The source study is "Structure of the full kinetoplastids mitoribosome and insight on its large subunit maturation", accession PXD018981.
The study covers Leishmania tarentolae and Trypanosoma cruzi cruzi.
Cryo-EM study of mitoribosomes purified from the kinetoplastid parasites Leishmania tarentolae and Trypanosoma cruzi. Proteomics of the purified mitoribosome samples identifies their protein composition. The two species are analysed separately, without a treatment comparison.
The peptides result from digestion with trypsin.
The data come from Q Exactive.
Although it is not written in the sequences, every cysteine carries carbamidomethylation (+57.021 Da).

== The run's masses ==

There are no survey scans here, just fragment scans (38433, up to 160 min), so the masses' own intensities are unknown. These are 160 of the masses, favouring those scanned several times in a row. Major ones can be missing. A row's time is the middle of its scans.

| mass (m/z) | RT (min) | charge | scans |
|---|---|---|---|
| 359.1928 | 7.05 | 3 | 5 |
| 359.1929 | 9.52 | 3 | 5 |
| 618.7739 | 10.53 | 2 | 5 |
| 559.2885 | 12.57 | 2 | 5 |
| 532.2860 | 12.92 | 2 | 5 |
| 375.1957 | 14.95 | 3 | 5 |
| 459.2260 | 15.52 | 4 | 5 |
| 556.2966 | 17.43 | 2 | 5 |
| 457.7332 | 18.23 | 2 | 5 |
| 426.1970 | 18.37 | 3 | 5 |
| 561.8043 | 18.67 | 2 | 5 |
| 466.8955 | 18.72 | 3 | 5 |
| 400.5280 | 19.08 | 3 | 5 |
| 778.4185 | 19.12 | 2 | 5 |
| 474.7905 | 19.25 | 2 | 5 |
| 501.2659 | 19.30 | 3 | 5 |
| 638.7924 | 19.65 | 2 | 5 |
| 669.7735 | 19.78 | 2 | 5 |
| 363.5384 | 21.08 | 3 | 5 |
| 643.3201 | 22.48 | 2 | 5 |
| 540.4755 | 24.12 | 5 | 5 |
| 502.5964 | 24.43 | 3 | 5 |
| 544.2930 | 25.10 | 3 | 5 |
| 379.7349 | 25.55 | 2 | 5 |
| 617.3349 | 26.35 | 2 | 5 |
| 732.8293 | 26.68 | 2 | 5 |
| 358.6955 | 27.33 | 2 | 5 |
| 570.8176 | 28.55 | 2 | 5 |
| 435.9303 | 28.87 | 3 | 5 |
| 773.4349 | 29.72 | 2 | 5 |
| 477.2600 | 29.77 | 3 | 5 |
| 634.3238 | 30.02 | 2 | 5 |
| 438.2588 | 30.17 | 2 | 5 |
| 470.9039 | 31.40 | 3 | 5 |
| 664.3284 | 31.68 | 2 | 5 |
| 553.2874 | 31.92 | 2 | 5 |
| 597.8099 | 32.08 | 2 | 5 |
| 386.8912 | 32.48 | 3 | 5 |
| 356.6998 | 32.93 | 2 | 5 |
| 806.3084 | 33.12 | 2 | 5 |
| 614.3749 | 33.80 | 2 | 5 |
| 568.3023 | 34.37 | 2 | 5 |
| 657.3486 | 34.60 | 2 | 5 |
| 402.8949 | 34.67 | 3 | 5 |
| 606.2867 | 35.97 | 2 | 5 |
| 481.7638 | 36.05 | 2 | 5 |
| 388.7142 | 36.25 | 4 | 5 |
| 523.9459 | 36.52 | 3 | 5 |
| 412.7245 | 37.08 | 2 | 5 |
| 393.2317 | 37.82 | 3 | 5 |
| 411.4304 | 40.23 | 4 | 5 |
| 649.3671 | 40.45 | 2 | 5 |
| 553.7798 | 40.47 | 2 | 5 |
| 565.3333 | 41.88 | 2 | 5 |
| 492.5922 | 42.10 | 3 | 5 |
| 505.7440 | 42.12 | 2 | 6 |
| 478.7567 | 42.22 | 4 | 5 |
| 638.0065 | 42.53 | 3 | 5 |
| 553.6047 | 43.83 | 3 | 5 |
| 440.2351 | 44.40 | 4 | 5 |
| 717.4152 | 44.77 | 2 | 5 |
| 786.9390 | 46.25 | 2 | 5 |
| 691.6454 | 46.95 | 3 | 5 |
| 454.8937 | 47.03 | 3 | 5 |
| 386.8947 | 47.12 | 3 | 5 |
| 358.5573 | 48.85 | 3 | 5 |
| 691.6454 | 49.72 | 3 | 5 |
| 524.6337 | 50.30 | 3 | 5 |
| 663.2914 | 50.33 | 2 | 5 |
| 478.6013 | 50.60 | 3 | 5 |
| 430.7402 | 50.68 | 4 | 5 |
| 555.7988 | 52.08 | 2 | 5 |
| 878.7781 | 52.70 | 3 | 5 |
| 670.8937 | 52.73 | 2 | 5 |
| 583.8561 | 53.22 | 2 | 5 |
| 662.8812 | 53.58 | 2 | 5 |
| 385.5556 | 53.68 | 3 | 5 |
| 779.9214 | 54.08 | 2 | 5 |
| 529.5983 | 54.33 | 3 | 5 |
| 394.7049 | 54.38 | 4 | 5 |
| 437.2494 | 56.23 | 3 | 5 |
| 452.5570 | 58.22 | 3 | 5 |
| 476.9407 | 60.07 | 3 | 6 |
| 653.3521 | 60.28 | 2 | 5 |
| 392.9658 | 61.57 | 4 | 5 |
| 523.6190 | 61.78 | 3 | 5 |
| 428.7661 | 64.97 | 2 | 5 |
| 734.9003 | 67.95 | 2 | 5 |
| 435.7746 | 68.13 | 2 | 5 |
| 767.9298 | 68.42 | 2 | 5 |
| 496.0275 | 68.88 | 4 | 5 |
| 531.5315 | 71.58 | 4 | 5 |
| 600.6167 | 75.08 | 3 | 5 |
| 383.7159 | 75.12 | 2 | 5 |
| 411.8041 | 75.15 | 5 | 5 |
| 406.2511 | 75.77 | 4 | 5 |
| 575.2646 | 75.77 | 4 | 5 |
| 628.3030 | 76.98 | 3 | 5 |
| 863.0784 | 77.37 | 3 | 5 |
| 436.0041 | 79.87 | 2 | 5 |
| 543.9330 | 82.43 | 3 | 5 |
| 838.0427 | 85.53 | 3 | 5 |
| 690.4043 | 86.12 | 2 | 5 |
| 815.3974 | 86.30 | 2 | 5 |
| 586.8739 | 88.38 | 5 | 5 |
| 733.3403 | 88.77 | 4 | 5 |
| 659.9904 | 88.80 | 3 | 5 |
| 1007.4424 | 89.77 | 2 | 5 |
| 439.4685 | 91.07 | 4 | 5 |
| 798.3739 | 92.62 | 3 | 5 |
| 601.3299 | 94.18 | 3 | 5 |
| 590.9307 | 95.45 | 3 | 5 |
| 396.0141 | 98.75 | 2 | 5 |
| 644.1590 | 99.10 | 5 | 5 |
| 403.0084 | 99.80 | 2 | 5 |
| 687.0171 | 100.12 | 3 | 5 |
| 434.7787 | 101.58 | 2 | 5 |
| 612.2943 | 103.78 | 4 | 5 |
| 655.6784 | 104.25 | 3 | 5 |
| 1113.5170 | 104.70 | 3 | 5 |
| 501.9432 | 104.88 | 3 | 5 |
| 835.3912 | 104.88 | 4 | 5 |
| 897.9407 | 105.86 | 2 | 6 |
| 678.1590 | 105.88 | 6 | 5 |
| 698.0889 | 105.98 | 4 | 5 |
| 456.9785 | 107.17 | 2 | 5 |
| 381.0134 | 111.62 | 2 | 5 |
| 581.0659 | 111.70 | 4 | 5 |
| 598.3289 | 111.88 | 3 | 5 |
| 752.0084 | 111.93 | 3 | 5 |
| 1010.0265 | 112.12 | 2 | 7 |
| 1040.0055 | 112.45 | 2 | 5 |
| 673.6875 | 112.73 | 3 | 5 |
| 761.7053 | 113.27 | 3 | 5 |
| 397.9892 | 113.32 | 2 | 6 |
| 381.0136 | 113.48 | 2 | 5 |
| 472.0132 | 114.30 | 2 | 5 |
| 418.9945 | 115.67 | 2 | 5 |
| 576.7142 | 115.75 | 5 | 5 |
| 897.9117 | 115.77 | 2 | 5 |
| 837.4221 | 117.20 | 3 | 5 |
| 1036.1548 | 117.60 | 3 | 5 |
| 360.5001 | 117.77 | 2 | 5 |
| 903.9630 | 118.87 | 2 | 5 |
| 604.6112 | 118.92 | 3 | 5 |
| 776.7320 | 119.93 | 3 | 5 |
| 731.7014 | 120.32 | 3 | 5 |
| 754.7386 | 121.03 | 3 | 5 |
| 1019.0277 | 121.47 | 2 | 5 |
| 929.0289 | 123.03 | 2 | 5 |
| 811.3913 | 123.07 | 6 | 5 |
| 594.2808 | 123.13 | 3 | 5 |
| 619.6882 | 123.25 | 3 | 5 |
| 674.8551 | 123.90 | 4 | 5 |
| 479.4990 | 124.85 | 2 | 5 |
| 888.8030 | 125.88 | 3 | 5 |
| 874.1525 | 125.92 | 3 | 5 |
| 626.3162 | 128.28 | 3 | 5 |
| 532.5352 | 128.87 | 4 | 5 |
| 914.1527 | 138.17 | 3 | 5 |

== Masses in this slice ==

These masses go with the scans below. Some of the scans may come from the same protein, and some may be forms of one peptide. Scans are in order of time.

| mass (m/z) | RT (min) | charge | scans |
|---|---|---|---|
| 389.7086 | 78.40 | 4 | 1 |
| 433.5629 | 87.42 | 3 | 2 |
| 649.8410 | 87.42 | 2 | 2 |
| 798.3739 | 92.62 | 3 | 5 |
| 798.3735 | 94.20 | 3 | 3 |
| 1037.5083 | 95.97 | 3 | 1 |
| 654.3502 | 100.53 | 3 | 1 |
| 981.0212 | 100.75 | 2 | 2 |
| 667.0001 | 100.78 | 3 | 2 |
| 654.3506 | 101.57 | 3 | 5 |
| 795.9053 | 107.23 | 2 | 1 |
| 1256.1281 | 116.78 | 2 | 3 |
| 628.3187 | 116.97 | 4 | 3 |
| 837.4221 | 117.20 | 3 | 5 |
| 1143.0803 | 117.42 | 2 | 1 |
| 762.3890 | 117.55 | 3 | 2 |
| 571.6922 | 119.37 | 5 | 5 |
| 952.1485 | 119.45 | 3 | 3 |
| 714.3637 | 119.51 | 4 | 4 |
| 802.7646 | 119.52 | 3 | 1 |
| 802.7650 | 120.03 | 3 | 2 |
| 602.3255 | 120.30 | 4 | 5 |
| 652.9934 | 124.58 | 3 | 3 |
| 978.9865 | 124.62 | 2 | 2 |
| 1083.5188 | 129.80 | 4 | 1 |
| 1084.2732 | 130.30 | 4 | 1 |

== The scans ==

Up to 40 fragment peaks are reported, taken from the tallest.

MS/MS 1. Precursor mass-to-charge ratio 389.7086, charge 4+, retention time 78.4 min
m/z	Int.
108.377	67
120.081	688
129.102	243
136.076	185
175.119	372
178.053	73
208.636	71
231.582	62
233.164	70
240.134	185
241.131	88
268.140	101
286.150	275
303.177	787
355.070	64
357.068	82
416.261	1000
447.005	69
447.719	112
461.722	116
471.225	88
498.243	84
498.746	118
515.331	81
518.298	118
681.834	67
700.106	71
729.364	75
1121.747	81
Marked peaks: 175.119 -> y1, 303.177 -> y2, 416.261 -> y3, 208.636 -> y3^2, 515.331 -> y4, 286.150 -> y2-NH3, 240.134 -> b2-H2O, 461.722 -> b7-H2O^2, 120.081 -> imm(F), 136.076 -> imm(Y)
Top candidate: EKEKYDFTVLQR, probability 0.90
From: Uncharacterized protein (C3747_136g108, A0A2V2W9E3, Trypanosoma cruzi)

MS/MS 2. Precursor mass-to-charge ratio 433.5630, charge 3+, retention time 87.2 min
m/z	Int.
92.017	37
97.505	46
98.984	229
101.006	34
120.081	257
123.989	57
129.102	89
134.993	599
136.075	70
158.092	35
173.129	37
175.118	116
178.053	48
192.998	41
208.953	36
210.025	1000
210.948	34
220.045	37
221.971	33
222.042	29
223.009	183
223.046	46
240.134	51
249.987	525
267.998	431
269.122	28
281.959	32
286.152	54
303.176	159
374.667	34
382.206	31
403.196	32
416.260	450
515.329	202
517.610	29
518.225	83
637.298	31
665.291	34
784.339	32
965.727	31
Against scan 1, the neutral mass is about 257.14 Da lighter. Recurring here: scan 1's y1, y2, y3 and y4.
Marked peaks: 175.118 -> y1, 303.176 -> y2, 416.260 -> y3, 515.329 -> y4, 158.092 -> y1-NH3, 286.152 -> y2-NH3, 240.134 -> b2-H2O, 403.196 -> b3-H2O, 518.225 -> b4-H2O, 665.291 -> b5-H2O, 120.081 -> imm(F), 136.075 -> imm(Y)
Top candidate: EKYDFTVLQR, probability 0.90
From: Uncharacterized protein (C3747_136g108, A0A2V2W9E3, Trypanosoma cruzi)

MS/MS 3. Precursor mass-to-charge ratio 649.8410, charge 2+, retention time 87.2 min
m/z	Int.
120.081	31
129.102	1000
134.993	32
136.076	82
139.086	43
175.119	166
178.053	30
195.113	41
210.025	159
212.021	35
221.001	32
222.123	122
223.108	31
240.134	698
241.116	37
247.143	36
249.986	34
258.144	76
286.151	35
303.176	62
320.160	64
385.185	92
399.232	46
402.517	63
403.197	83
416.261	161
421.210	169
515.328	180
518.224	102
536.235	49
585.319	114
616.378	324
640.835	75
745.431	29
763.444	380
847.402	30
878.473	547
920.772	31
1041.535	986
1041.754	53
The same neutral mass as scan 2, in a different charge state and at about the same time. Recurring here: that scan's y1, y2, y3 and y4.
Marked peaks: 175.119 -> y1, 303.176 -> y2, 416.261 -> y3, 515.328 -> y4, 616.378 -> y5, 763.444 -> y6, 878.473 -> y7, 1041.535 -> y8, 585.319 -> y9^2, 258.144 -> b2, 421.210 -> b3, 536.235 -> b4, 286.151 -> y2-NH3, 399.232 -> y3-NH3, 745.431 -> y6-H2O, 240.134 -> b2-H2O, 241.116 -> b2-NH3, 403.197 -> b3-H2O, 518.224 -> b4-H2O, 640.835 -> precursor-H2O^2, 120.081 -> imm(F), 136.076 -> imm(Y)
Top candidate: EKYDFTVLQR, probability 0.99
From: Uncharacterized protein (C3747_136g108, A0A2V2W9E3, Trypanosoma cruzi)

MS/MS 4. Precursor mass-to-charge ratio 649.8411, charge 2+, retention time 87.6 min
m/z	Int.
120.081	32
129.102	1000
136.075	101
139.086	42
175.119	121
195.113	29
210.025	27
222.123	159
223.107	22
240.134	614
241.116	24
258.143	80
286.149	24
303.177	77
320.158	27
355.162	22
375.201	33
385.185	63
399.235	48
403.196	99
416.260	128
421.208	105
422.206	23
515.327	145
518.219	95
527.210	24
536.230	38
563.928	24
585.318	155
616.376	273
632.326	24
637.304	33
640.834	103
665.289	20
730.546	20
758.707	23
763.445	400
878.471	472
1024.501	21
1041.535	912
Same precursor as scan 3 and at about the same time. The peaks in common include that scan's y2, y3, y4, y5, y6, y7, y8 and y9^2.
Marked peaks: 175.119 -> y1, 303.177 -> y2, 416.260 -> y3, 515.327 -> y4, 616.376 -> y5, 763.445 -> y6, 878.471 -> y7, 1041.535 -> y8, 585.318 -> y9^2, 258.143 -> b2, 421.208 -> b3, 536.230 -> b4, 286.149 -> y2-NH3, 399.235 -> y3-NH3, 1024.501 -> y8-NH3, 240.134 -> b2-H2O, 241.116 -> b2-NH3, 403.196 -> b3-H2O, 518.219 -> b4-H2O, 665.289 -> b5-H2O, 640.834 -> precursor-H2O^2, 527.210 -> int YDFT, 120.081 -> imm(F), 136.075 -> imm(Y)
Top candidate: EKYDFTVLQR, probability 0.99
From: Uncharacterized protein (C3747_136g108, A0A2V2W9E3, Trypanosoma cruzi)

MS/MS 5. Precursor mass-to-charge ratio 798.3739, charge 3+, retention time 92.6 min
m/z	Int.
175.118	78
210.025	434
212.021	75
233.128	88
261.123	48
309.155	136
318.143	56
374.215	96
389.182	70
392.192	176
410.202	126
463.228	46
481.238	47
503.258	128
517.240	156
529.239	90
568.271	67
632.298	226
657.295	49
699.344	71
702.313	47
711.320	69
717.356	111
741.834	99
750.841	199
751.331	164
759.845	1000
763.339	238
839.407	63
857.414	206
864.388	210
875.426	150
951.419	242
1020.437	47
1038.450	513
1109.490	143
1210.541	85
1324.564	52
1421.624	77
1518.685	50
Marked peaks: 175.118 -> y1, 374.215 -> y3, 503.258 -> y4, 632.298 -> y5, 763.339 -> y6, 864.388 -> y7, 951.419 -> y8, 1038.450 -> y9, 1109.490 -> y10, 1210.541 -> y11, 1421.624 -> y13, 711.320 -> y13^2, 1518.685 -> y14, 759.845 -> y14^2, 875.426 -> b9, 1020.437 -> y9-H2O, 702.313 -> y13-H2O^2, 750.841 -> y14-H2O^2, 751.331 -> y14-NH3^2, 529.239 -> b6-H2O, 657.295 -> b7-H2O, 857.414 -> b9-H2O, 233.128 -> int PY-CO, 261.123 -> int PY, 309.155 -> int PPN, 318.143 -> int PYG, 389.182 -> int PYGA, 410.202 -> int PPNT, 481.238 -> int PPNTA, 517.240 -> int PYGAQ, 568.271 -> int PPNTAS
Top candidate: GTPYGAQSLPPNTASSTMEEAQR, probability 0.99
From: Uncharacterized protein (C3747_136g108, A0A2V2W9E3, Trypanosoma cruzi)

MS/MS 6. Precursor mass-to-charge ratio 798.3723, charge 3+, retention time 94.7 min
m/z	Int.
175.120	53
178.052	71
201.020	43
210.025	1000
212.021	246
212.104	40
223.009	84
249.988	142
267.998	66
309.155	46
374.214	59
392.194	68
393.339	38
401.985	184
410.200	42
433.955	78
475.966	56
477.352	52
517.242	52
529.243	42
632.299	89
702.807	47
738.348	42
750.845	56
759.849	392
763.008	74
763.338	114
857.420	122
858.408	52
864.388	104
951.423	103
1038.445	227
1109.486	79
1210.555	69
Same precursor as scan 5, but 2 min later. Shared peaks include that scan's y5, y6, y7, y8, y9, y10, y11 and y14^2.
Marked peaks: 175.120 -> y1, 374.214 -> y3, 632.299 -> y5, 763.338 -> y6, 864.388 -> y7, 951.423 -> y8, 1038.445 -> y9, 1109.486 -> y10, 1210.555 -> y11, 759.849 -> y14^2, 702.807 -> y13-NH3^2, 750.845 -> y14-H2O^2, 529.243 -> b6-H2O, 857.420 -> b9-H2O, 858.408 -> b9-NH3, 309.155 -> int PPN, 517.242 -> int PYGAQ
Top candidate: GTPYGAQSLPPNTASSTMEEAQR, probability 0.90
From: Uncharacterized protein (C3747_136g108, A0A2V2W9E3, Trypanosoma cruzi)

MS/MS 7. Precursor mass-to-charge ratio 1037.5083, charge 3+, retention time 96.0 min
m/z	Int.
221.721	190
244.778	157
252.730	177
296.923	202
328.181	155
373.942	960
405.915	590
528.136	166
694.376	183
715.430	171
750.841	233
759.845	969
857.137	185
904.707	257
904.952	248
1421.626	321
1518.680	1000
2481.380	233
Marked peaks: 1421.626 -> y13, 1518.680 -> y14, 759.845 -> y14^2, 750.841 -> y14-H2O^2
Top candidate: FLAQQKGTPYGAQSLPPNTASSTMEEAQR via the M+2 peak, probability 0.60
From: Uncharacterized protein (C3747_136g108, A0A2V2W9E3, Trypanosoma cruzi), if the peptide is right

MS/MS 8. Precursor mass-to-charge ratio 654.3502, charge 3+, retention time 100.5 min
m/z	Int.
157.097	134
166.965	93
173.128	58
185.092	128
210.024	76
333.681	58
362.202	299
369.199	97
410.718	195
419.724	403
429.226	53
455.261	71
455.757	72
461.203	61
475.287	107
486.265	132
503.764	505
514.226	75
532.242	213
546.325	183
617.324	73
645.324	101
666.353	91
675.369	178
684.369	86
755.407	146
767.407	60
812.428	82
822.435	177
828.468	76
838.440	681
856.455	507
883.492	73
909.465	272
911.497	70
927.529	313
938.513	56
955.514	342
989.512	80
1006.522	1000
Marked peaks: 362.202 -> y3, 475.287 -> y4, 546.325 -> y5, 675.369 -> y6, 822.435 -> y7, 909.465 -> y8, 1006.522 -> y9, 503.764 -> y9^2, 486.265 -> b4, 684.369 -> b6, 755.407 -> b7, 856.455 -> b8, 955.514 -> b9, 666.353 -> b6-H2O, 333.681 -> b6-H2O^2, 369.199 -> b7-H2O^2, 838.440 -> b8-H2O, 419.724 -> b8-H2O^2, 927.529 -> a9, 157.097 -> int PS-CO, 185.092 -> int PS, 461.203 -> int PSFE, 532.242 -> int PSFEA, 645.324 -> int PSFEAI
Top candidate: TLRDPTATVPSFEAISQK, probability 0.99
From: Uncharacterized protein (C3747_136g108, A0A2V2W9E3, Trypanosoma cruzi)

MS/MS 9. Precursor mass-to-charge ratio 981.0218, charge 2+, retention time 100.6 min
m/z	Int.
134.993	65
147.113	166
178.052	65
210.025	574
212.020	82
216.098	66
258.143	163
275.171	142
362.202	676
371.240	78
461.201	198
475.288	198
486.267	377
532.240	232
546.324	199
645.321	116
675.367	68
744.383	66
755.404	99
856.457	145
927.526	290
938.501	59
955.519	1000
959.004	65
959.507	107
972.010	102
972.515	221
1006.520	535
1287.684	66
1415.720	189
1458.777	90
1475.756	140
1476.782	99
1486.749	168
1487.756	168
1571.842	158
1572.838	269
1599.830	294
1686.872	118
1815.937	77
The same neutral mass as scan 8, in a different charge state and at about the same time. The peaks in common include that scan's b7, b8, b9, y3, y4, y5, y6 and y9.
Marked peaks: 147.113 -> y1, 275.171 -> y2, 362.202 -> y3, 475.288 -> y4, 546.324 -> y5, 675.367 -> y6, 1006.520 -> y9, 1475.756 -> y14, 371.240 -> b3, 486.267 -> b4, 755.404 -> b7, 856.457 -> b8, 955.519 -> b9, 1415.720 -> b13, 1486.749 -> b14, 1599.830 -> b15, 1686.872 -> b16, 258.143 -> y2-NH3, 938.501 -> b9-NH3, 927.526 -> a9, 1571.842 -> a15, 972.010 -> precursor-H2O^2, 972.515 -> precursor-NH3^2, 216.098 -> int SQ, 461.201 -> int PSFE, 532.240 -> int PSFEA, 645.321 -> int PSFEAI, 1487.756 -> b14 M+1, 1572.838 -> a15 M+1
Top candidate: TLRDPTATVPSFEAISQK, probability 0.99
From: Uncharacterized protein (C3747_136g108, A0A2V2W9E3, Trypanosoma cruzi)

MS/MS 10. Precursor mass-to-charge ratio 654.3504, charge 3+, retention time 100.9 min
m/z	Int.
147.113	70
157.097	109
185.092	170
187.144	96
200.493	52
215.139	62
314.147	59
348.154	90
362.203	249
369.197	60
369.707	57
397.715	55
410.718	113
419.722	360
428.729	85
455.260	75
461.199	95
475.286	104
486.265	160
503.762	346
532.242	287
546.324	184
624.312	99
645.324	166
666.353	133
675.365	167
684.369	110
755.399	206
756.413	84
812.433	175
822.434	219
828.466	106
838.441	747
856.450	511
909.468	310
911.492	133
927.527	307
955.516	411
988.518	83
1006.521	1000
The same neutral mass as scan 9, at another charge and at about the same time. Shared peaks include scan 9's b8, b9, y1, y3, y4, y5, y6 and y9.
Marked peaks: 147.113 -> y1, 362.203 -> y3, 475.286 -> y4, 546.324 -> y5, 675.365 -> y6, 822.434 -> y7, 909.468 -> y8, 1006.521 -> y9, 503.762 -> y9^2, 215.139 -> b2, 486.265 -> b4, 684.369 -> b6, 755.399 -> b7, 856.450 -> b8, 428.729 -> b8^2, 955.516 -> b9, 666.353 -> b6-H2O, 369.197 -> b7-H2O^2, 838.441 -> b8-H2O, 419.722 -> b8-H2O^2, 187.144 -> a2, 927.527 -> a9, 157.097 -> int PS-CO, 185.092 -> int PS, 348.154 -> int FEA, 461.199 -> int PSFE, 532.242 -> int PSFEA, 645.324 -> int PSFEAI
Top candidate: TLRDPTATVPSFEAISQK, probability 0.99
From: Uncharacterized protein (C3747_136g108, A0A2V2W9E3, Trypanosoma cruzi)

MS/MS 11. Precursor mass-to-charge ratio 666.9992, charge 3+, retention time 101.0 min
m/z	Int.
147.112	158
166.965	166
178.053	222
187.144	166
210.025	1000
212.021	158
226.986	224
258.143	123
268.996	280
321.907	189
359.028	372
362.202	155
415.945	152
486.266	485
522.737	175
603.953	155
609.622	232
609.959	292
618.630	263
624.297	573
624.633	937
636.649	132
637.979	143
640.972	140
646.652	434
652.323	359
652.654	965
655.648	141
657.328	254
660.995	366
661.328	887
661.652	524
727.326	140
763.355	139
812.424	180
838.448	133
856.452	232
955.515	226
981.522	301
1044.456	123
Marked peaks: 147.112 -> y1, 362.202 -> y3, 1044.456 -> y9, 522.737 -> y9^2, 486.266 -> b4, 856.452 -> b8, 955.515 -> b9, 727.326 -> b13^2, 258.143 -> y2-NH3, 838.448 -> b8-H2O, 187.144 -> a2, 660.995 -> precursor-H2O^3, 661.328 -> precursor-NH3^3
Top candidate: TLRDPTATVPSFEAISQK with a calcium ion in place of two protons (+37.947 Da); the site is not settled, probability 0.40
From: Uncharacterized protein (C3747_136g108, A0A2V2W9E3, Trypanosoma cruzi), if the peptide is right

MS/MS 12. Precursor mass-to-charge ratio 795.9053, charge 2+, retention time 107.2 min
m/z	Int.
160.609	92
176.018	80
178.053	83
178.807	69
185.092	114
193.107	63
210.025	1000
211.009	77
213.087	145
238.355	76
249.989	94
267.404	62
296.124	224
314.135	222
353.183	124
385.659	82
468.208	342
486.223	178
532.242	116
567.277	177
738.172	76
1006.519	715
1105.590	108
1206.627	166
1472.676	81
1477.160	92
Compared with scan 8, the neutral mass is about 370.23 Da lighter. The peaks in common include that scan's y9. Moved by the same mass: scan 8's b6 to 314.135 (b3 here), b8 to 486.223 (b5 here).
Marked peaks: 1006.519 -> y9, 1105.590 -> y10, 1206.627 -> y11, 213.087 -> b2, 314.135 -> b3, 486.223 -> b5, 296.124 -> b3-H2O, 468.208 -> b5-H2O, 567.277 -> b6-H2O, 185.092 -> a2, 532.242 -> int PSFEA
Top candidate: DPTATVPSFEAISQK, probability 0.90
From: Uncharacterized protein (C3747_136g108, A0A2V2W9E3, Trypanosoma cruzi)

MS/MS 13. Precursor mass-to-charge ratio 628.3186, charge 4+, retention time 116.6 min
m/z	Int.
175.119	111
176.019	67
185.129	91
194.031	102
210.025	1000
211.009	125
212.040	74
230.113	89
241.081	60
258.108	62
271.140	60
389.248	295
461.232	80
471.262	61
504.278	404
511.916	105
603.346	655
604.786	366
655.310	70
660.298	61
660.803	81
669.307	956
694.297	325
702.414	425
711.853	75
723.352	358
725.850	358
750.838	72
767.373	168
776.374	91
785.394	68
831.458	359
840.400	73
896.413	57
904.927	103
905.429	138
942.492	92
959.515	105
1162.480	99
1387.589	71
Marked peaks: 175.119 -> y1, 389.248 -> y3, 504.278 -> y4, 603.346 -> y5, 702.414 -> y6, 831.458 -> y7, 959.515 -> y8, 471.262 -> b4, 723.352 -> b6, 461.232 -> b8^2, 604.786 -> b11^2, 669.307 -> b12^2, 725.850 -> b13^2, 776.374 -> b14^2, 840.400 -> b15^2, 904.927 -> b16^2, 942.492 -> y8-NH3, 660.298 -> b12-H2O^2, 767.373 -> b14-H2O^2, 896.413 -> b16-NH3^2, 230.113 -> int TQ, 258.108 -> int QE, 660.803 -> b12-H2O^2 M+1, 905.429 -> b16^2 M+1
Top candidate: NTVRDHPTTGEELTQEVVDTIR, probability 0.99
From: Uncharacterized protein (C3747_136g108, A0A2V2W9E3, Trypanosoma cruzi)

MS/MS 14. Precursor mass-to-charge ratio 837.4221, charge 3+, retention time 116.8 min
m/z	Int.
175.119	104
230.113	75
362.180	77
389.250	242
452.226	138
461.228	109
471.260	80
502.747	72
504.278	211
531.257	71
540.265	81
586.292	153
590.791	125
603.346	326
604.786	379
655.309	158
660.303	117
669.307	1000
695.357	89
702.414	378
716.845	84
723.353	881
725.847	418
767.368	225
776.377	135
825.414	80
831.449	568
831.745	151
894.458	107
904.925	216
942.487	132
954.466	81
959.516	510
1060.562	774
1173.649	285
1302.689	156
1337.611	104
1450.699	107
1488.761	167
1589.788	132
The same neutral mass as scan 13, at another charge and at about the same time. Recurring here: that scan's b16^2, y1, y3, y4, y5, y6, y7 and y8.
Marked peaks: 175.119 -> y1, 389.250 -> y3, 504.278 -> y4, 603.346 -> y5, 702.414 -> y6, 831.449 -> y7, 959.516 -> y8, 1060.562 -> y9, 1173.649 -> y10, 1302.689 -> y11, 1488.761 -> y13, 1589.788 -> y14, 894.458 -> y16^2, 586.292 -> b5, 723.353 -> b6, 362.180 -> b6^2, 461.228 -> b8^2, 540.265 -> b10^2, 604.786 -> b11^2, 1337.611 -> b12, 669.307 -> b12^2, 1450.699 -> b13, 725.847 -> b13^2, 776.377 -> b14^2, 904.925 -> b16^2, 954.466 -> b17^2, 942.487 -> y8-NH3, 452.226 -> b8-H2O^2, 502.747 -> b9-H2O^2, 531.257 -> b10-H2O^2, 660.303 -> b12-H2O^2, 716.845 -> b13-H2O^2, 767.368 -> b14-H2O^2, 695.357 -> a6, 831.745 -> precursor-NH3^3, 230.113 -> int TQ
Top candidate: NTVRDHPTTGEELTQEVVDTIR, probability 0.99
From: Uncharacterized protein (C3747_136g108, A0A2V2W9E3, Trypanosoma cruzi)

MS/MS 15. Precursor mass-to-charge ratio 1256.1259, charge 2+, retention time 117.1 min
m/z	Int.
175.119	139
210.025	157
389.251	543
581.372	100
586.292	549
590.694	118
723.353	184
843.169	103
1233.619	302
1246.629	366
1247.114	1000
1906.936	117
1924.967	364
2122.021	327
Marked peaks: 175.119 -> y1, 389.251 -> y3, 1924.967 -> y17, 586.292 -> b5, 723.353 -> b6, 2122.021 -> b19, 1906.936 -> y17-H2O, 1246.629 -> precursor-H2O^2, 1247.114 -> precursor-NH3^2
Top candidate: NTVRDHPTTGEELTQEVVDTIR via the M+1 peak, probability 0.60
From: Uncharacterized protein (C3747_136g108, A0A2V2W9E3, Trypanosoma cruzi), if the peptide is right

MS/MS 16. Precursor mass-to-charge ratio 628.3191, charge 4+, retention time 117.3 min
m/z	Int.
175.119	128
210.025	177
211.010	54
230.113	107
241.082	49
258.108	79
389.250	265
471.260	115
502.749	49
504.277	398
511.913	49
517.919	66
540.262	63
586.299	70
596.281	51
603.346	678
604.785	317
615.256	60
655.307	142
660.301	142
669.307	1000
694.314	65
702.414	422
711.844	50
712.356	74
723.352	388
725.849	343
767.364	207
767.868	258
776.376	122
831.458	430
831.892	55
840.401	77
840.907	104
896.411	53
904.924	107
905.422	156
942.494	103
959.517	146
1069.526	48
The same precursor as scan 13. Shared peaks include scan 13's b16^2, y1, y3, y4, y5, y6, y7 and y8.
Marked peaks: 175.119 -> y1, 389.250 -> y3, 504.277 -> y4, 603.346 -> y5, 702.414 -> y6, 831.458 -> y7, 959.517 -> y8, 586.299 -> b5, 723.352 -> b6, 540.262 -> b10^2, 604.785 -> b11^2, 669.307 -> b12^2, 725.849 -> b13^2, 776.376 -> b14^2, 517.919 -> b14^3, 840.401 -> b15^2, 904.924 -> b16^2, 942.494 -> y8-NH3, 502.749 -> b9-H2O^2, 660.301 -> b12-H2O^2, 767.364 -> b14-H2O^2, 831.892 -> b15-NH3^2, 896.411 -> b16-NH3^2, 230.113 -> int TQ, 258.108 -> int QE, 767.868 -> b14-H2O^2 M+1, 840.907 -> b15^2 M+1, 905.422 -> b16^2 M+1
Top candidate: NTVRDHPTTGEELTQEVVDTIR, probability 0.99
From: Uncharacterized protein (C3747_136g108, A0A2V2W9E3, Trypanosoma cruzi)

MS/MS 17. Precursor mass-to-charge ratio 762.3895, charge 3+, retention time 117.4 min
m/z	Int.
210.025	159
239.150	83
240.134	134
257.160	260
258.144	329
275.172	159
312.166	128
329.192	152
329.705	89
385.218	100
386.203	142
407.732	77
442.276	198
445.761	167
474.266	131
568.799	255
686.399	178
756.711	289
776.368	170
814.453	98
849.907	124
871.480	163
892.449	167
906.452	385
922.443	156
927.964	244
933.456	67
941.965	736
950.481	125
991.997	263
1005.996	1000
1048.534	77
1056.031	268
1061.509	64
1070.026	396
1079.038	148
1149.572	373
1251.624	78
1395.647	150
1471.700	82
Marked peaks: 275.172 -> y2, 474.266 -> y4, 445.761 -> y7^2, 568.799 -> y9^2, 1251.624 -> y10, 1471.700 -> y12, 922.443 -> y15^2, 329.192 -> b3, 442.276 -> b4, 686.399 -> b6, 814.453 -> b7, 407.732 -> b7^2, 871.480 -> b8, 1149.572 -> b10, 1395.647 -> b12, 776.368 -> b13^2, 849.907 -> b14^2, 906.452 -> b15^2, 941.965 -> b16^2, 1005.996 -> b17^2, 1070.026 -> b18^2, 257.160 -> y2-H2O, 258.144 -> y2-NH3, 385.218 -> y3-H2O, 386.203 -> y3-NH3, 1048.534 -> y17-NH3^2, 312.166 -> b3-NH3, 933.456 -> b16-NH3^2, 1061.509 -> b18-NH3^2, 756.711 -> precursor-NH3^3
Top candidate: ATRIPFQGYDMDRFLAQQK, probability 0.99
From: Uncharacterized protein (C3747_136g108, A0A2V2W9E3, Trypanosoma cruzi)

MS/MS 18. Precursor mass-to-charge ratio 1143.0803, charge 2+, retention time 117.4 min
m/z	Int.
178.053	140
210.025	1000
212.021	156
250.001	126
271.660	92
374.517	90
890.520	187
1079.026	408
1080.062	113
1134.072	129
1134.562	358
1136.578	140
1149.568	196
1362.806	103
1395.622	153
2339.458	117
Marked peaks: 890.520 -> y7, 1136.578 -> y9, 1149.568 -> b10, 1395.622 -> b12, 1134.072 -> precursor-H2O^2, 1134.562 -> precursor-NH3^2
Top candidate: ATRIPFQGYDMDRFLAQQK, probability 0.60
From: Uncharacterized protein (C3747_136g108, A0A2V2W9E3, Trypanosoma cruzi), if the peptide is right

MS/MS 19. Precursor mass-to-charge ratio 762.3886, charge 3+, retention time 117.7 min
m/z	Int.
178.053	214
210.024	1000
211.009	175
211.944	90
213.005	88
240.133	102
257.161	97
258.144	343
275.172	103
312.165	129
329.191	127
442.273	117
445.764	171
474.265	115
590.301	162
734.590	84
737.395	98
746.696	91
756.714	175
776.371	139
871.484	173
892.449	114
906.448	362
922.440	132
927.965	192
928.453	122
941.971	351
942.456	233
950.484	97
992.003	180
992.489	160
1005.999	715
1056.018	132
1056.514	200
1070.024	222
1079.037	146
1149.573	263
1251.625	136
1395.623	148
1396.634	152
Same precursor as scan 17 and at about the same time. Shared peaks include scan 17's b16^2, b17^2, b18^2, y2, y4, y7^2, y10 and y15^2.
Marked peaks: 275.172 -> y2, 474.265 -> y4, 445.764 -> y7^2, 1251.625 -> y10, 922.440 -> y15^2, 329.191 -> b3, 442.273 -> b4, 871.484 -> b8, 1149.573 -> b10, 1395.623 -> b12, 776.371 -> b13^2, 906.448 -> b15^2, 941.971 -> b16^2, 1005.999 -> b17^2, 1070.024 -> b18^2, 257.161 -> y2-H2O, 258.144 -> y2-NH3, 312.165 -> b3-NH3, 756.714 -> precursor-NH3^3, 1396.634 -> b12 M+1
Top candidate: ATRIPFQGYDMDRFLAQQK, probability 0.99
From: Uncharacterized protein (C3747_136g108, A0A2V2W9E3, Trypanosoma cruzi)

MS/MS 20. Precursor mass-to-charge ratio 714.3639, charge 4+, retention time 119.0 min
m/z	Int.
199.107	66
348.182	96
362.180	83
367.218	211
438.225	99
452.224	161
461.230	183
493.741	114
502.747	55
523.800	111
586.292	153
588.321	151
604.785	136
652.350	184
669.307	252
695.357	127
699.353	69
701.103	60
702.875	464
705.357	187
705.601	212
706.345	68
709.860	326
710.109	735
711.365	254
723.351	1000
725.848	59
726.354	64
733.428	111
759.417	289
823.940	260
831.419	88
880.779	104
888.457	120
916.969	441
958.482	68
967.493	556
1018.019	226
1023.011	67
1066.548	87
Relative to scan 16, the neutral mass is about 344.18 Da heavier. The peaks in common include scan 16's b5, b6, b11^2, b12^2 and b13^2. Shifted by that mass: that scan's y3 to 733.428 (y6 here).
Marked peaks: 733.428 -> y6, 367.218 -> y6^2, 523.800 -> y9^2, 588.321 -> y10^2, 652.350 -> y11^2, 702.875 -> y12^2, 759.417 -> y13^2, 823.940 -> y14^2, 888.457 -> y15^2, 916.969 -> y16^2, 967.493 -> y17^2, 1018.019 -> y18^2, 1066.548 -> y19^2, 711.365 -> y19^3, 586.292 -> b5, 723.351 -> b6, 362.180 -> b6^2, 461.230 -> b8^2, 604.785 -> b11^2, 669.307 -> b12^2, 725.848 -> b13^2, 831.419 -> b22^3, 958.482 -> y17-H2O^2, 452.224 -> b8-H2O^2, 502.747 -> b9-H2O^2, 695.357 -> a6, 709.860 -> precursor-H2O^4, 710.109 -> precursor-NH3^4, 199.107 -> int PT, 726.354 -> b13^2 M+1
Top candidate: NTVRDHPTTGEELTQEVVDTIRTSR, probability 0.99
From: Uncharacterized protein (C3747_136g108, A0A2V2W9E3, Trypanosoma cruzi)

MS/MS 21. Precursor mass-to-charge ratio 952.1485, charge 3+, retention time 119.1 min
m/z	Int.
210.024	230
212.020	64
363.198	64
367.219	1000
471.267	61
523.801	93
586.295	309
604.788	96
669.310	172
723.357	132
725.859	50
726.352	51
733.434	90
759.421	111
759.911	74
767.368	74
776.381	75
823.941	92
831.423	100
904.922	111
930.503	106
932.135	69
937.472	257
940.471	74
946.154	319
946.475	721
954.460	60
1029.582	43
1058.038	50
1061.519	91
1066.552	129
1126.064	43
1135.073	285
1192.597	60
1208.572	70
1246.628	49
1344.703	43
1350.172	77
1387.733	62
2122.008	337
The same neutral mass as scan 20, at another charge and at about the same time. Shared peaks include scan 20's b12^2, b13^2, y6, y6^2, y9^2, y13^2, y14^2 and y19^2.
Marked peaks: 363.198 -> y3, 733.434 -> y6, 367.219 -> y6^2, 523.801 -> y9^2, 759.421 -> y13^2, 823.941 -> y14^2, 1066.552 -> y19^2, 1135.073 -> y20^2, 1192.597 -> y21^2, 471.267 -> b4, 586.295 -> b5, 723.357 -> b6, 1208.572 -> b11, 604.788 -> b11^2, 669.310 -> b12^2, 725.859 -> b13^2, 776.381 -> b14^2, 904.922 -> b16^2, 954.460 -> b17^2, 2122.008 -> b19, 1061.519 -> b19^2, 1246.628 -> b22^2, 831.423 -> y7-NH3, 930.503 -> y8-NH3, 1029.582 -> y9-NH3, 1387.733 -> y12-NH3, 1058.038 -> y19-NH3^2, 1126.064 -> y20-H2O^2, 767.368 -> b14-H2O^2, 946.154 -> precursor-H2O^3, 946.475 -> precursor-NH3^3
Top candidate: NTVRDHPTTGEELTQEVVDTIRTSR, probability 0.90
From: Uncharacterized protein (C3747_136g108, A0A2V2W9E3, Trypanosoma cruzi)

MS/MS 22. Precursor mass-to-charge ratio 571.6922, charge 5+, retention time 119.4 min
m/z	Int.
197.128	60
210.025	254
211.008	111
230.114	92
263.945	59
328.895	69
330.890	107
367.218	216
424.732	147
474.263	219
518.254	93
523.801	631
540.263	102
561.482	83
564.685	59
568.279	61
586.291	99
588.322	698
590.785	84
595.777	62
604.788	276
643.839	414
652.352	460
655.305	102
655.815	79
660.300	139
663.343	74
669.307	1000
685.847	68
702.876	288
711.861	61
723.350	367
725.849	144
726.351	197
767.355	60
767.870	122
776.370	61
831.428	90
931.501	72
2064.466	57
Same neutral mass as scan 21, in a different charge state and at about the same time. The peaks in common include that scan's b5, b6, b11^2, b12^2, b13^2, b14^2, y6^2 and y9^2.
Marked peaks: 367.218 -> y6^2, 424.732 -> y7^2, 474.263 -> y8^2, 523.801 -> y9^2, 588.322 -> y10^2, 652.352 -> y11^2, 702.876 -> y12^2, 586.291 -> b5, 723.350 -> b6, 540.263 -> b10^2, 604.788 -> b11^2, 669.307 -> b12^2, 725.849 -> b13^2, 776.370 -> b14^2, 643.839 -> y11-NH3^2, 595.777 -> b11-H2O^2, 660.300 -> b12-H2O^2, 568.279 -> precursor-NH3^5, 230.114 -> int TQ, 726.351 -> b13^2 M+1
Top candidate: NTVRDHPTTGEELTQEVVDTIRTSR, probability 0.99
From: Uncharacterized protein (C3747_136g108, A0A2V2W9E3, Trypanosoma cruzi)

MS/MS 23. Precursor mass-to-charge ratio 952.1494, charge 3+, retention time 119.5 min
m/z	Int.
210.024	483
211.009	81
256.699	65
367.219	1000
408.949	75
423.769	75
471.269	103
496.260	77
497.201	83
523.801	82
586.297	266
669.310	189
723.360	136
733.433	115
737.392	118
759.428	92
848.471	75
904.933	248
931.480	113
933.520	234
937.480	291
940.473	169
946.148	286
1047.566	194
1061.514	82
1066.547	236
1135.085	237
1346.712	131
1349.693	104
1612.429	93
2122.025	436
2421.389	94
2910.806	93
Same neutral mass as scan 20, at another charge and at about the same time. Shared peaks include scan 20's b5, b6, b12^2, y6, y6^2, y9^2, y13^2 and y19^2.
Marked peaks: 733.433 -> y6, 367.219 -> y6^2, 848.471 -> y7, 523.801 -> y9^2, 759.428 -> y13^2, 1066.547 -> y19^2, 1135.085 -> y20^2, 471.269 -> b4, 586.297 -> b5, 723.360 -> b6, 669.310 -> b12^2, 904.933 -> b16^2, 2122.025 -> b19, 1061.514 -> b19^2, 946.148 -> precursor-H2O^3
Top candidate: NTVRDHPTTGEELTQEVVDTIRTSR, probability 0.90
From: Uncharacterized protein (C3747_136g108, A0A2V2W9E3, Trypanosoma cruzi)

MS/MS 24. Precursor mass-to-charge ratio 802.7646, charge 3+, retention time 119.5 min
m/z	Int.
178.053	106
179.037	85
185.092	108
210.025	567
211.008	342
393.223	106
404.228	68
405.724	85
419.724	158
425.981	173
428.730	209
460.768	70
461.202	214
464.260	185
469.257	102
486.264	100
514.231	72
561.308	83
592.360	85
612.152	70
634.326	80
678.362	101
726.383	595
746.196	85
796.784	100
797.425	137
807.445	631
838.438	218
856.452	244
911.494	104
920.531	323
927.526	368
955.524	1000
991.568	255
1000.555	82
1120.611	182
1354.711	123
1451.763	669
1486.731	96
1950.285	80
Against scan 10, the neutral mass is about 445.24 Da heavier. The peaks in common include that scan's b4, b8, b8^2 and b9. Moved by the same mass: scan 10's y1 to 592.360 (y5 here), y3 to 807.445 (y7 here), y4 to 920.531 (y8 here), y5 to 991.568 (y9 here), y6 to 1120.611 (y10 here).
Marked peaks: 393.223 -> y3, 464.260 -> y4, 592.360 -> y5, 807.445 -> y7, 404.228 -> y7^2, 920.531 -> y8, 460.768 -> y8^2, 991.568 -> y9, 1120.611 -> y10, 1354.711 -> y12, 1451.763 -> y13, 726.383 -> y13^2, 486.264 -> b4, 856.452 -> b8, 428.730 -> b8^2, 955.524 -> b9, 1486.731 -> b14, 838.438 -> b8-H2O, 419.724 -> b8-H2O^2, 469.257 -> b9-H2O^2, 561.308 -> b11-H2O^2, 927.526 -> a9, 185.092 -> int PS, 461.202 -> int PSFE
Top candidate: TLRDPTATVPSFEAISQKAFAR, probability 0.99
From: Uncharacterized protein (C3747_136g108, A0A2V2W9E3, Trypanosoma cruzi)

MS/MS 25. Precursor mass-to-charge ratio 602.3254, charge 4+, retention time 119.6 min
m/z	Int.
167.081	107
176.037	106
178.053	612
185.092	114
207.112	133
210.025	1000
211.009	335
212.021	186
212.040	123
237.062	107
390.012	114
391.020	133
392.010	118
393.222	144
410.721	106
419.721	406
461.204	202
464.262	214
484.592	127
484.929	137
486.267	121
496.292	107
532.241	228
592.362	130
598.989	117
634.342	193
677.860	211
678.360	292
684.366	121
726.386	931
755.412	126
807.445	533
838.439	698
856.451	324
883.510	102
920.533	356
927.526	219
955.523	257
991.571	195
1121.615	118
The same neutral mass as scan 24, at another charge and at about the same time. The peaks in common include scan 24's b9, y3, y4, y5, y7, y8, y9 and y13^2.
Marked peaks: 393.222 -> y3, 464.262 -> y4, 592.362 -> y5, 807.445 -> y7, 920.533 -> y8, 991.571 -> y9, 496.292 -> y9^2, 634.342 -> y11^2, 677.860 -> y12^2, 726.386 -> y13^2, 484.592 -> y13^3, 486.267 -> b4, 684.366 -> b6, 755.412 -> b7, 856.451 -> b8, 955.523 -> b9, 838.439 -> b8-H2O, 419.721 -> b8-H2O^2, 927.526 -> a9, 167.081 -> int PS-H2O, 185.092 -> int PS, 461.204 -> int PSFE, 532.241 -> int PSFEA, 484.929 -> y13^3 M+1, 678.360 -> y12^2 M+1
Top candidate: TLRDPTATVPSFEAISQKAFAR, probability 0.99
From: Uncharacterized protein (C3747_136g108, A0A2V2W9E3, Trypanosoma cruzi)

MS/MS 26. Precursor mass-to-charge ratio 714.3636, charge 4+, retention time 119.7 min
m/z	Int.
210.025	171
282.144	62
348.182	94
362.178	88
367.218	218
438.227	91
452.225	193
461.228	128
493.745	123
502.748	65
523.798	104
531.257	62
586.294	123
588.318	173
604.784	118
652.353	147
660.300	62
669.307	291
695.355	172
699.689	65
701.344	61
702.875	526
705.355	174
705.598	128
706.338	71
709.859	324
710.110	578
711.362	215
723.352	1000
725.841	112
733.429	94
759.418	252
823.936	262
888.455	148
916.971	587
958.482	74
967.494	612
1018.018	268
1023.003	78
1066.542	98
Same neutral mass as scan 22, in a different charge state and at about the same time. Recurring here: that scan's b11^2, b12^2, b13^2, y6^2, y9^2, y10^2, y11^2 and y12^2.
Marked peaks: 733.429 -> y6, 367.218 -> y6^2, 523.798 -> y9^2, 588.318 -> y10^2, 652.353 -> y11^2, 702.875 -> y12^2, 759.418 -> y13^2, 823.936 -> y14^2, 888.455 -> y15^2, 916.971 -> y16^2, 967.494 -> y17^2, 1018.018 -> y18^2, 1066.542 -> y19^2, 711.362 -> y19^3, 586.294 -> b5, 723.352 -> b6, 362.178 -> b6^2, 461.228 -> b8^2, 604.784 -> b11^2, 669.307 -> b12^2, 725.841 -> b13^2, 958.482 -> y17-H2O^2, 452.225 -> b8-H2O^2, 502.748 -> b9-H2O^2, 531.257 -> b10-H2O^2, 660.300 -> b12-H2O^2, 695.355 -> a6, 709.859 -> precursor-H2O^4, 710.110 -> precursor-NH3^4
Top candidate: NTVRDHPTTGEELTQEVVDTIRTSR, probability 0.99
From: Uncharacterized protein (C3747_136g108, A0A2V2W9E3, Trypanosoma cruzi)

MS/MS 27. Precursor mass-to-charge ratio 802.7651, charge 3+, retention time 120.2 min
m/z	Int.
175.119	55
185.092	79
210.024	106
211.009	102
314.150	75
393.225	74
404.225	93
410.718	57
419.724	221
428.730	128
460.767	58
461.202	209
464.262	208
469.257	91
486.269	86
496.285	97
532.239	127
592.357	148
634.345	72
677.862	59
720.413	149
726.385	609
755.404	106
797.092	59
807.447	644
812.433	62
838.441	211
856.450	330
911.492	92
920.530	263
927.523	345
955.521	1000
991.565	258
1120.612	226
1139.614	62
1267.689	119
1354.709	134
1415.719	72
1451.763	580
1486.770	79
The same neutral mass as scan 25, at another charge. Recurring here: scan 25's y5, y7, y8, y9, y9^2, y11^2, y12^2 and y13^2.
Marked peaks: 175.119 -> y1, 393.225 -> y3, 464.262 -> y4, 592.357 -> y5, 720.413 -> y6, 807.447 -> y7, 404.225 -> y7^2, 920.530 -> y8, 460.767 -> y8^2, 991.565 -> y9, 496.285 -> y9^2, 1120.612 -> y10, 1267.689 -> y11, 634.345 -> y11^2, 1354.709 -> y12, 677.862 -> y12^2, 1451.763 -> y13, 726.385 -> y13^2, 486.269 -> b4, 755.404 -> b7, 856.450 -> b8, 428.730 -> b8^2, 955.521 -> b9, 1139.614 -> b11, 1415.719 -> b13, 838.441 -> b8-H2O, 419.724 -> b8-H2O^2, 469.257 -> b9-H2O^2, 927.523 -> a9, 797.092 -> precursor-NH3^3, 185.092 -> int PS, 461.202 -> int PSFE, 532.239 -> int PSFEA
Top candidate: TLRDPTATVPSFEAISQKAFAR, probability 0.99
From: Uncharacterized protein (C3747_136g108, A0A2V2W9E3, Trypanosoma cruzi)

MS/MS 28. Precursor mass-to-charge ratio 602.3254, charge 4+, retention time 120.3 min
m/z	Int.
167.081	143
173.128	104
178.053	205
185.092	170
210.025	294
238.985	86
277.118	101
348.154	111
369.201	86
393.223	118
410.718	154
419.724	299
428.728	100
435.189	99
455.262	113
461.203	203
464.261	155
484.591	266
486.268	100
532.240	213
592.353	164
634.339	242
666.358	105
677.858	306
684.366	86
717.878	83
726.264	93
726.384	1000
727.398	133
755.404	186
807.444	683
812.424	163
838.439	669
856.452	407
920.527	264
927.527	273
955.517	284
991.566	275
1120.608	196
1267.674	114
The same precursor as scan 25. The peaks in common include that scan's y5, y7, y8, y9, y11^2, y12^2, y13^2 and y13^3.
Marked peaks: 393.223 -> y3, 464.261 -> y4, 592.353 -> y5, 807.444 -> y7, 920.527 -> y8, 991.566 -> y9, 1120.608 -> y10, 1267.674 -> y11, 634.339 -> y11^2, 677.858 -> y12^2, 726.384 -> y13^2, 484.591 -> y13^3, 486.268 -> b4, 684.366 -> b6, 755.404 -> b7, 856.452 -> b8, 428.728 -> b8^2, 955.517 -> b9, 666.358 -> b6-H2O, 369.201 -> b7-H2O^2, 838.439 -> b8-H2O, 419.724 -> b8-H2O^2, 927.527 -> a9, 167.081 -> int PS-H2O, 185.092 -> int PS, 277.118 -> int FE, 348.154 -> int FEA, 435.189 -> int SFEA, 461.203 -> int PSFE, 532.240 -> int PSFEA
Top candidate: TLRDPTATVPSFEAISQKAFAR, probability 0.99
From: Uncharacterized protein (C3747_136g108, A0A2V2W9E3, Trypanosoma cruzi)

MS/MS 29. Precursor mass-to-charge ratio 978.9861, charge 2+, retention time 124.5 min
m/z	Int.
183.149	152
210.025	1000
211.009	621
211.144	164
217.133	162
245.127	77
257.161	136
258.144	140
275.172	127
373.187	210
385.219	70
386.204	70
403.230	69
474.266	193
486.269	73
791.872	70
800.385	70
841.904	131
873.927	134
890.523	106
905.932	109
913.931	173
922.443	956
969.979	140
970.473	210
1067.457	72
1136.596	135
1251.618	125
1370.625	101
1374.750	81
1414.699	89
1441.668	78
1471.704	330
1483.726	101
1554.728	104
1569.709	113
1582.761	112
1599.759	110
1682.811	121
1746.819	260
Compared with scan 19, the neutral mass is about 328.19 Da lighter. The peaks in common include scan 19's y2, y4, y10 and y15^2. Shifted by that mass, divided by the ion's charge: scan 19's b12 to 1067.457 (b9 here), b17^2 to 841.904 (b14^2 here), b18^2 to 905.932 (b15^2 here).
Marked peaks: 275.172 -> y2, 403.230 -> y3, 474.266 -> y4, 890.523 -> y7, 1136.596 -> y9, 1251.618 -> y10, 1414.699 -> y11, 1471.704 -> y12, 1599.759 -> y13, 800.385 -> y13^2, 1746.819 -> y14, 873.927 -> y14^2, 922.443 -> y15^2, 211.144 -> b2, 486.269 -> b4, 1067.457 -> b9, 1370.625 -> b11, 1483.726 -> b12, 1554.728 -> b13, 1682.811 -> b14, 841.904 -> b14^2, 905.932 -> b15^2, 257.161 -> y2-H2O, 258.144 -> y2-NH3, 385.219 -> y3-H2O, 386.204 -> y3-NH3, 1582.761 -> y13-NH3, 791.872 -> y13-NH3^2, 913.931 -> y15-NH3^2, 183.149 -> a2, 969.979 -> precursor-H2O^2, 970.473 -> precursor-NH3^2, 217.133 -> int PF-CO, 245.127 -> int PF, 373.187 -> int PFQ
Top candidate: IPFQGYDMDRFLAQQK, probability 0.99
From: Uncharacterized protein (C3747_136g108, A0A2V2W9E3, Trypanosoma cruzi)

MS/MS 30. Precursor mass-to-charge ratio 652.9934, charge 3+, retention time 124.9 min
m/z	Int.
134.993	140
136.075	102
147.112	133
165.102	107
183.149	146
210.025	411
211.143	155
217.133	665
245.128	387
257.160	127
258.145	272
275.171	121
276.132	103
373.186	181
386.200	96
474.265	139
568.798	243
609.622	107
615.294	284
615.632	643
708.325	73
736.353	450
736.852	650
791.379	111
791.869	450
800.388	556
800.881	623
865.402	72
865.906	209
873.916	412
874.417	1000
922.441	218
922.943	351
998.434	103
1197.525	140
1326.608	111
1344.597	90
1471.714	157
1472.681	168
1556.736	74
Same neutral mass as scan 29, in a different charge state and at about the same time. The peaks in common include that scan's b2, y2, y4, y12, y13^2, y14^2 and y15^2.
Marked peaks: 147.112 -> y1, 275.171 -> y2, 474.265 -> y4, 568.798 -> y9^2, 1471.714 -> y12, 736.353 -> y12^2, 800.388 -> y13^2, 873.916 -> y14^2, 922.441 -> y15^2, 615.294 -> y15^3, 211.143 -> b2, 257.160 -> y2-H2O, 258.145 -> y2-NH3, 386.200 -> y3-NH3, 791.379 -> y13-H2O^2, 791.869 -> y13-NH3^2, 865.402 -> y14-NH3^2, 183.149 -> a2, 373.186 -> int PFQ, 136.075 -> imm(Y), 736.852 -> y12^2 M+1, 922.943 -> y15^2 M+1
Top candidate: IPFQGYDMDRFLAQQK, probability 0.99
From: Uncharacterized protein (C3747_136g108, A0A2V2W9E3, Trypanosoma cruzi)

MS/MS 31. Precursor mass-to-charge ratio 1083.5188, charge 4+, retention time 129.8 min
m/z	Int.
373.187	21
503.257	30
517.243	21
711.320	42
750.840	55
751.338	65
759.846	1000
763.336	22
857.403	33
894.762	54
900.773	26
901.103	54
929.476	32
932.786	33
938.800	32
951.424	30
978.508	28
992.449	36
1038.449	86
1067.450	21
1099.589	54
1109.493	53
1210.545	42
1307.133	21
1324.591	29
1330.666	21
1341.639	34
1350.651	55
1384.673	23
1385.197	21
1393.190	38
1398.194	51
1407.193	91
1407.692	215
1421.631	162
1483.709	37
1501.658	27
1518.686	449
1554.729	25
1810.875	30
Relative to scan 5, this peptide measures about 1937.95 Da heavier. Recurring here: scan 5's y8, y9, y10, y11, y13, y13^2, y14 and y14^2.
Marked peaks: 503.257 -> y4, 763.336 -> y6, 951.424 -> y8, 1038.449 -> y9, 1109.493 -> y10, 1210.545 -> y11, 1324.591 -> y12, 1421.631 -> y13, 711.320 -> y13^2, 1518.686 -> y14, 759.846 -> y14^2, 1067.450 -> b9, 1483.709 -> b12, 1554.729 -> b13, 1810.875 -> b15, 1307.133 -> b23^2, 1350.651 -> b24^2, 900.773 -> b24^3, 1407.193 -> b25^2, 1501.658 -> y14-NH3, 750.840 -> y14-H2O^2, 751.338 -> y14-NH3^2, 1341.639 -> b24-H2O^2, 1398.194 -> b25-H2O^2, 373.187 -> int PFQ, 517.243 -> int PYGAQ, 901.103 -> b24^3 M+1, 1407.692 -> b25^2 M+1
Top candidate: IPFQGYDMDRFLAQQKGTPYGAQSLPPNTASSTMEEAQR, probability 0.90
From: Uncharacterized protein (C3747_136g108, A0A2V2W9E3, Trypanosoma cruzi)

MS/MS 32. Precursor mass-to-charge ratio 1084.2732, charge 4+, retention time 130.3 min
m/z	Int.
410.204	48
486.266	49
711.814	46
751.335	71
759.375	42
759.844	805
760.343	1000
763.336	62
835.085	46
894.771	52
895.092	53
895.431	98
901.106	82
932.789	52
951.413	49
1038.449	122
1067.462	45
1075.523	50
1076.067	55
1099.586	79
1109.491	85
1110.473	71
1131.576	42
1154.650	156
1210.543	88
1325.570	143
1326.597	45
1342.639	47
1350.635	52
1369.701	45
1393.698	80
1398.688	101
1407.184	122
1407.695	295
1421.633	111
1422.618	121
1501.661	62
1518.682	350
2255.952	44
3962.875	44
Marked peaks: 763.336 -> y6, 951.413 -> y8, 1038.449 -> y9, 1109.491 -> y10, 1210.543 -> y11, 1421.633 -> y13, 1518.682 -> y14, 759.844 -> y14^2, 486.266 -> b4, 1067.462 -> b9, 1350.635 -> b24^2, 1407.184 -> b25^2, 1501.661 -> y14-NH3, 751.335 -> y14-NH3^2, 1398.688 -> b25-NH3^2, 410.204 -> int PPNT, 760.343 -> y14^2 M+1, 1407.695 -> b25^2 M+1
Top candidate: IPFQGYDMDRFLAQQKGTPYGAQSLPPNTASSTMEEAQR via the M+3 peak, probability 0.65; else IPFQGYDM[Oxidation]DRFLAQQKGTPYGAQALPPNTASSTMEEAQR via the M+3 peak, probability 0.20
Different peptides fit this precursor.
From: Uncharacterized protein (C3747_136g108, A0A2V2W9E3, Trypanosoma cruzi), if the peptide is right

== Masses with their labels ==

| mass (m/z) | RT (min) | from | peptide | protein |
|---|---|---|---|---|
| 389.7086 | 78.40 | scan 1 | EKEKYDFTVLQR | Uncharacterized protein (A0A2V2W9E3) |
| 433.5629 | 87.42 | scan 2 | EKYDFTVLQR | Uncharacterized protein (A0A2V2W9E3) |
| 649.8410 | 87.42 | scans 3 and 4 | EKYDFTVLQR | Uncharacterized protein (A0A2V2W9E3) |
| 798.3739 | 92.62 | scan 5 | GTPYGAQSLPPNTASSTMEEAQR | Uncharacterized protein (A0A2V2W9E3) |
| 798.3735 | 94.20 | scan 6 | GTPYGAQSLPPNTASSTMEEAQR | Uncharacterized protein (A0A2V2W9E3) |
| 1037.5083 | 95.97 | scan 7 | FLAQQKGTPYGAQSLPPNTASSTMEEAQR via the M+2 peak (uncertain) | Uncharacterized protein (A0A2V2W9E3), if the peptide is right |
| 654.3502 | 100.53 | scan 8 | TLRDPTATVPSFEAISQK | Uncharacterized protein (A0A2V2W9E3) |
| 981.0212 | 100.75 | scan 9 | TLRDPTATVPSFEAISQK | Uncharacterized protein (A0A2V2W9E3) |
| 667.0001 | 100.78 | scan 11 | TLRDPTATVPSFEAISQK plus a calcium ion in place of two protons (+37.947 Da), site not determined (only a guess) | Uncharacterized protein (A0A2V2W9E3), if the peptide is right |
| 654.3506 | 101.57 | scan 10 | TLRDPTATVPSFEAISQK | Uncharacterized protein (A0A2V2W9E3) |
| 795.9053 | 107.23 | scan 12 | DPTATVPSFEAISQK | Uncharacterized protein (A0A2V2W9E3) |
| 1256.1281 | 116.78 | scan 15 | NTVRDHPTTGEELTQEVVDTIR via the M+1 peak (uncertain) | Uncharacterized protein (A0A2V2W9E3), if the peptide is right |
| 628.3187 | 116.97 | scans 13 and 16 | NTVRDHPTTGEELTQEVVDTIR | Uncharacterized protein (A0A2V2W9E3) |
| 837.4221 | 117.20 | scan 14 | NTVRDHPTTGEELTQEVVDTIR | Uncharacterized protein (A0A2V2W9E3) |
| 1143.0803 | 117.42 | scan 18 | ATRIPFQGYDMDRFLAQQK (uncertain) | Uncharacterized protein (A0A2V2W9E3), if the peptide is right |
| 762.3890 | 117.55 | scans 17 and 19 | ATRIPFQGYDMDRFLAQQK | Uncharacterized protein (A0A2V2W9E3) |
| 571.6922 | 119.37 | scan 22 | NTVRDHPTTGEELTQEVVDTIRTSR | Uncharacterized protein (A0A2V2W9E3) |
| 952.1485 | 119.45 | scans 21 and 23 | NTVRDHPTTGEELTQEVVDTIRTSR | Uncharacterized protein (A0A2V2W9E3) |
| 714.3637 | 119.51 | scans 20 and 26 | NTVRDHPTTGEELTQEVVDTIRTSR | Uncharacterized protein (A0A2V2W9E3) |
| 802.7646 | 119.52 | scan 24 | TLRDPTATVPSFEAISQKAFAR | Uncharacterized protein (A0A2V2W9E3) |
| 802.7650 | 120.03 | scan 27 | TLRDPTATVPSFEAISQKAFAR | Uncharacterized protein (A0A2V2W9E3) |
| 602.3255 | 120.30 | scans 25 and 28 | TLRDPTATVPSFEAISQKAFAR | Uncharacterized protein (A0A2V2W9E3) |
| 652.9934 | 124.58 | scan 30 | IPFQGYDMDRFLAQQK | Uncharacterized protein (A0A2V2W9E3) |
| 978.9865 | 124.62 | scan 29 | IPFQGYDMDRFLAQQK | Uncharacterized protein (A0A2V2W9E3) |
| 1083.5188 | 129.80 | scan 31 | IPFQGYDMDRFLAQQKGTPYGAQSLPPNTASSTMEEAQR | Uncharacterized protein (A0A2V2W9E3) |
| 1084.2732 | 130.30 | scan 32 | IPFQGYDMDRFLAQQKGTPYGAQSLPPNTASSTMEEAQR via the M+3 peak (uncertain) | Uncharacterized protein (A0A2V2W9E3), if the peptide is right |

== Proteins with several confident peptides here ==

- Scans 1, 2, 3, 4, 5, 6, 8, 9, 10, 12, 13, 14, 16, 17, 19, 20, 21, 22, 23, 24, 25, 26, 27, 28, 29, 30 and 31: 11 peptides of Uncharacterized protein (C3747_136g108, A0A2V2W9E3, Trypanosoma cruzi). These scans cover residues 258-358 of its 1175 residues. Scans 7, 11, 15, 18 and 32 may belong here too.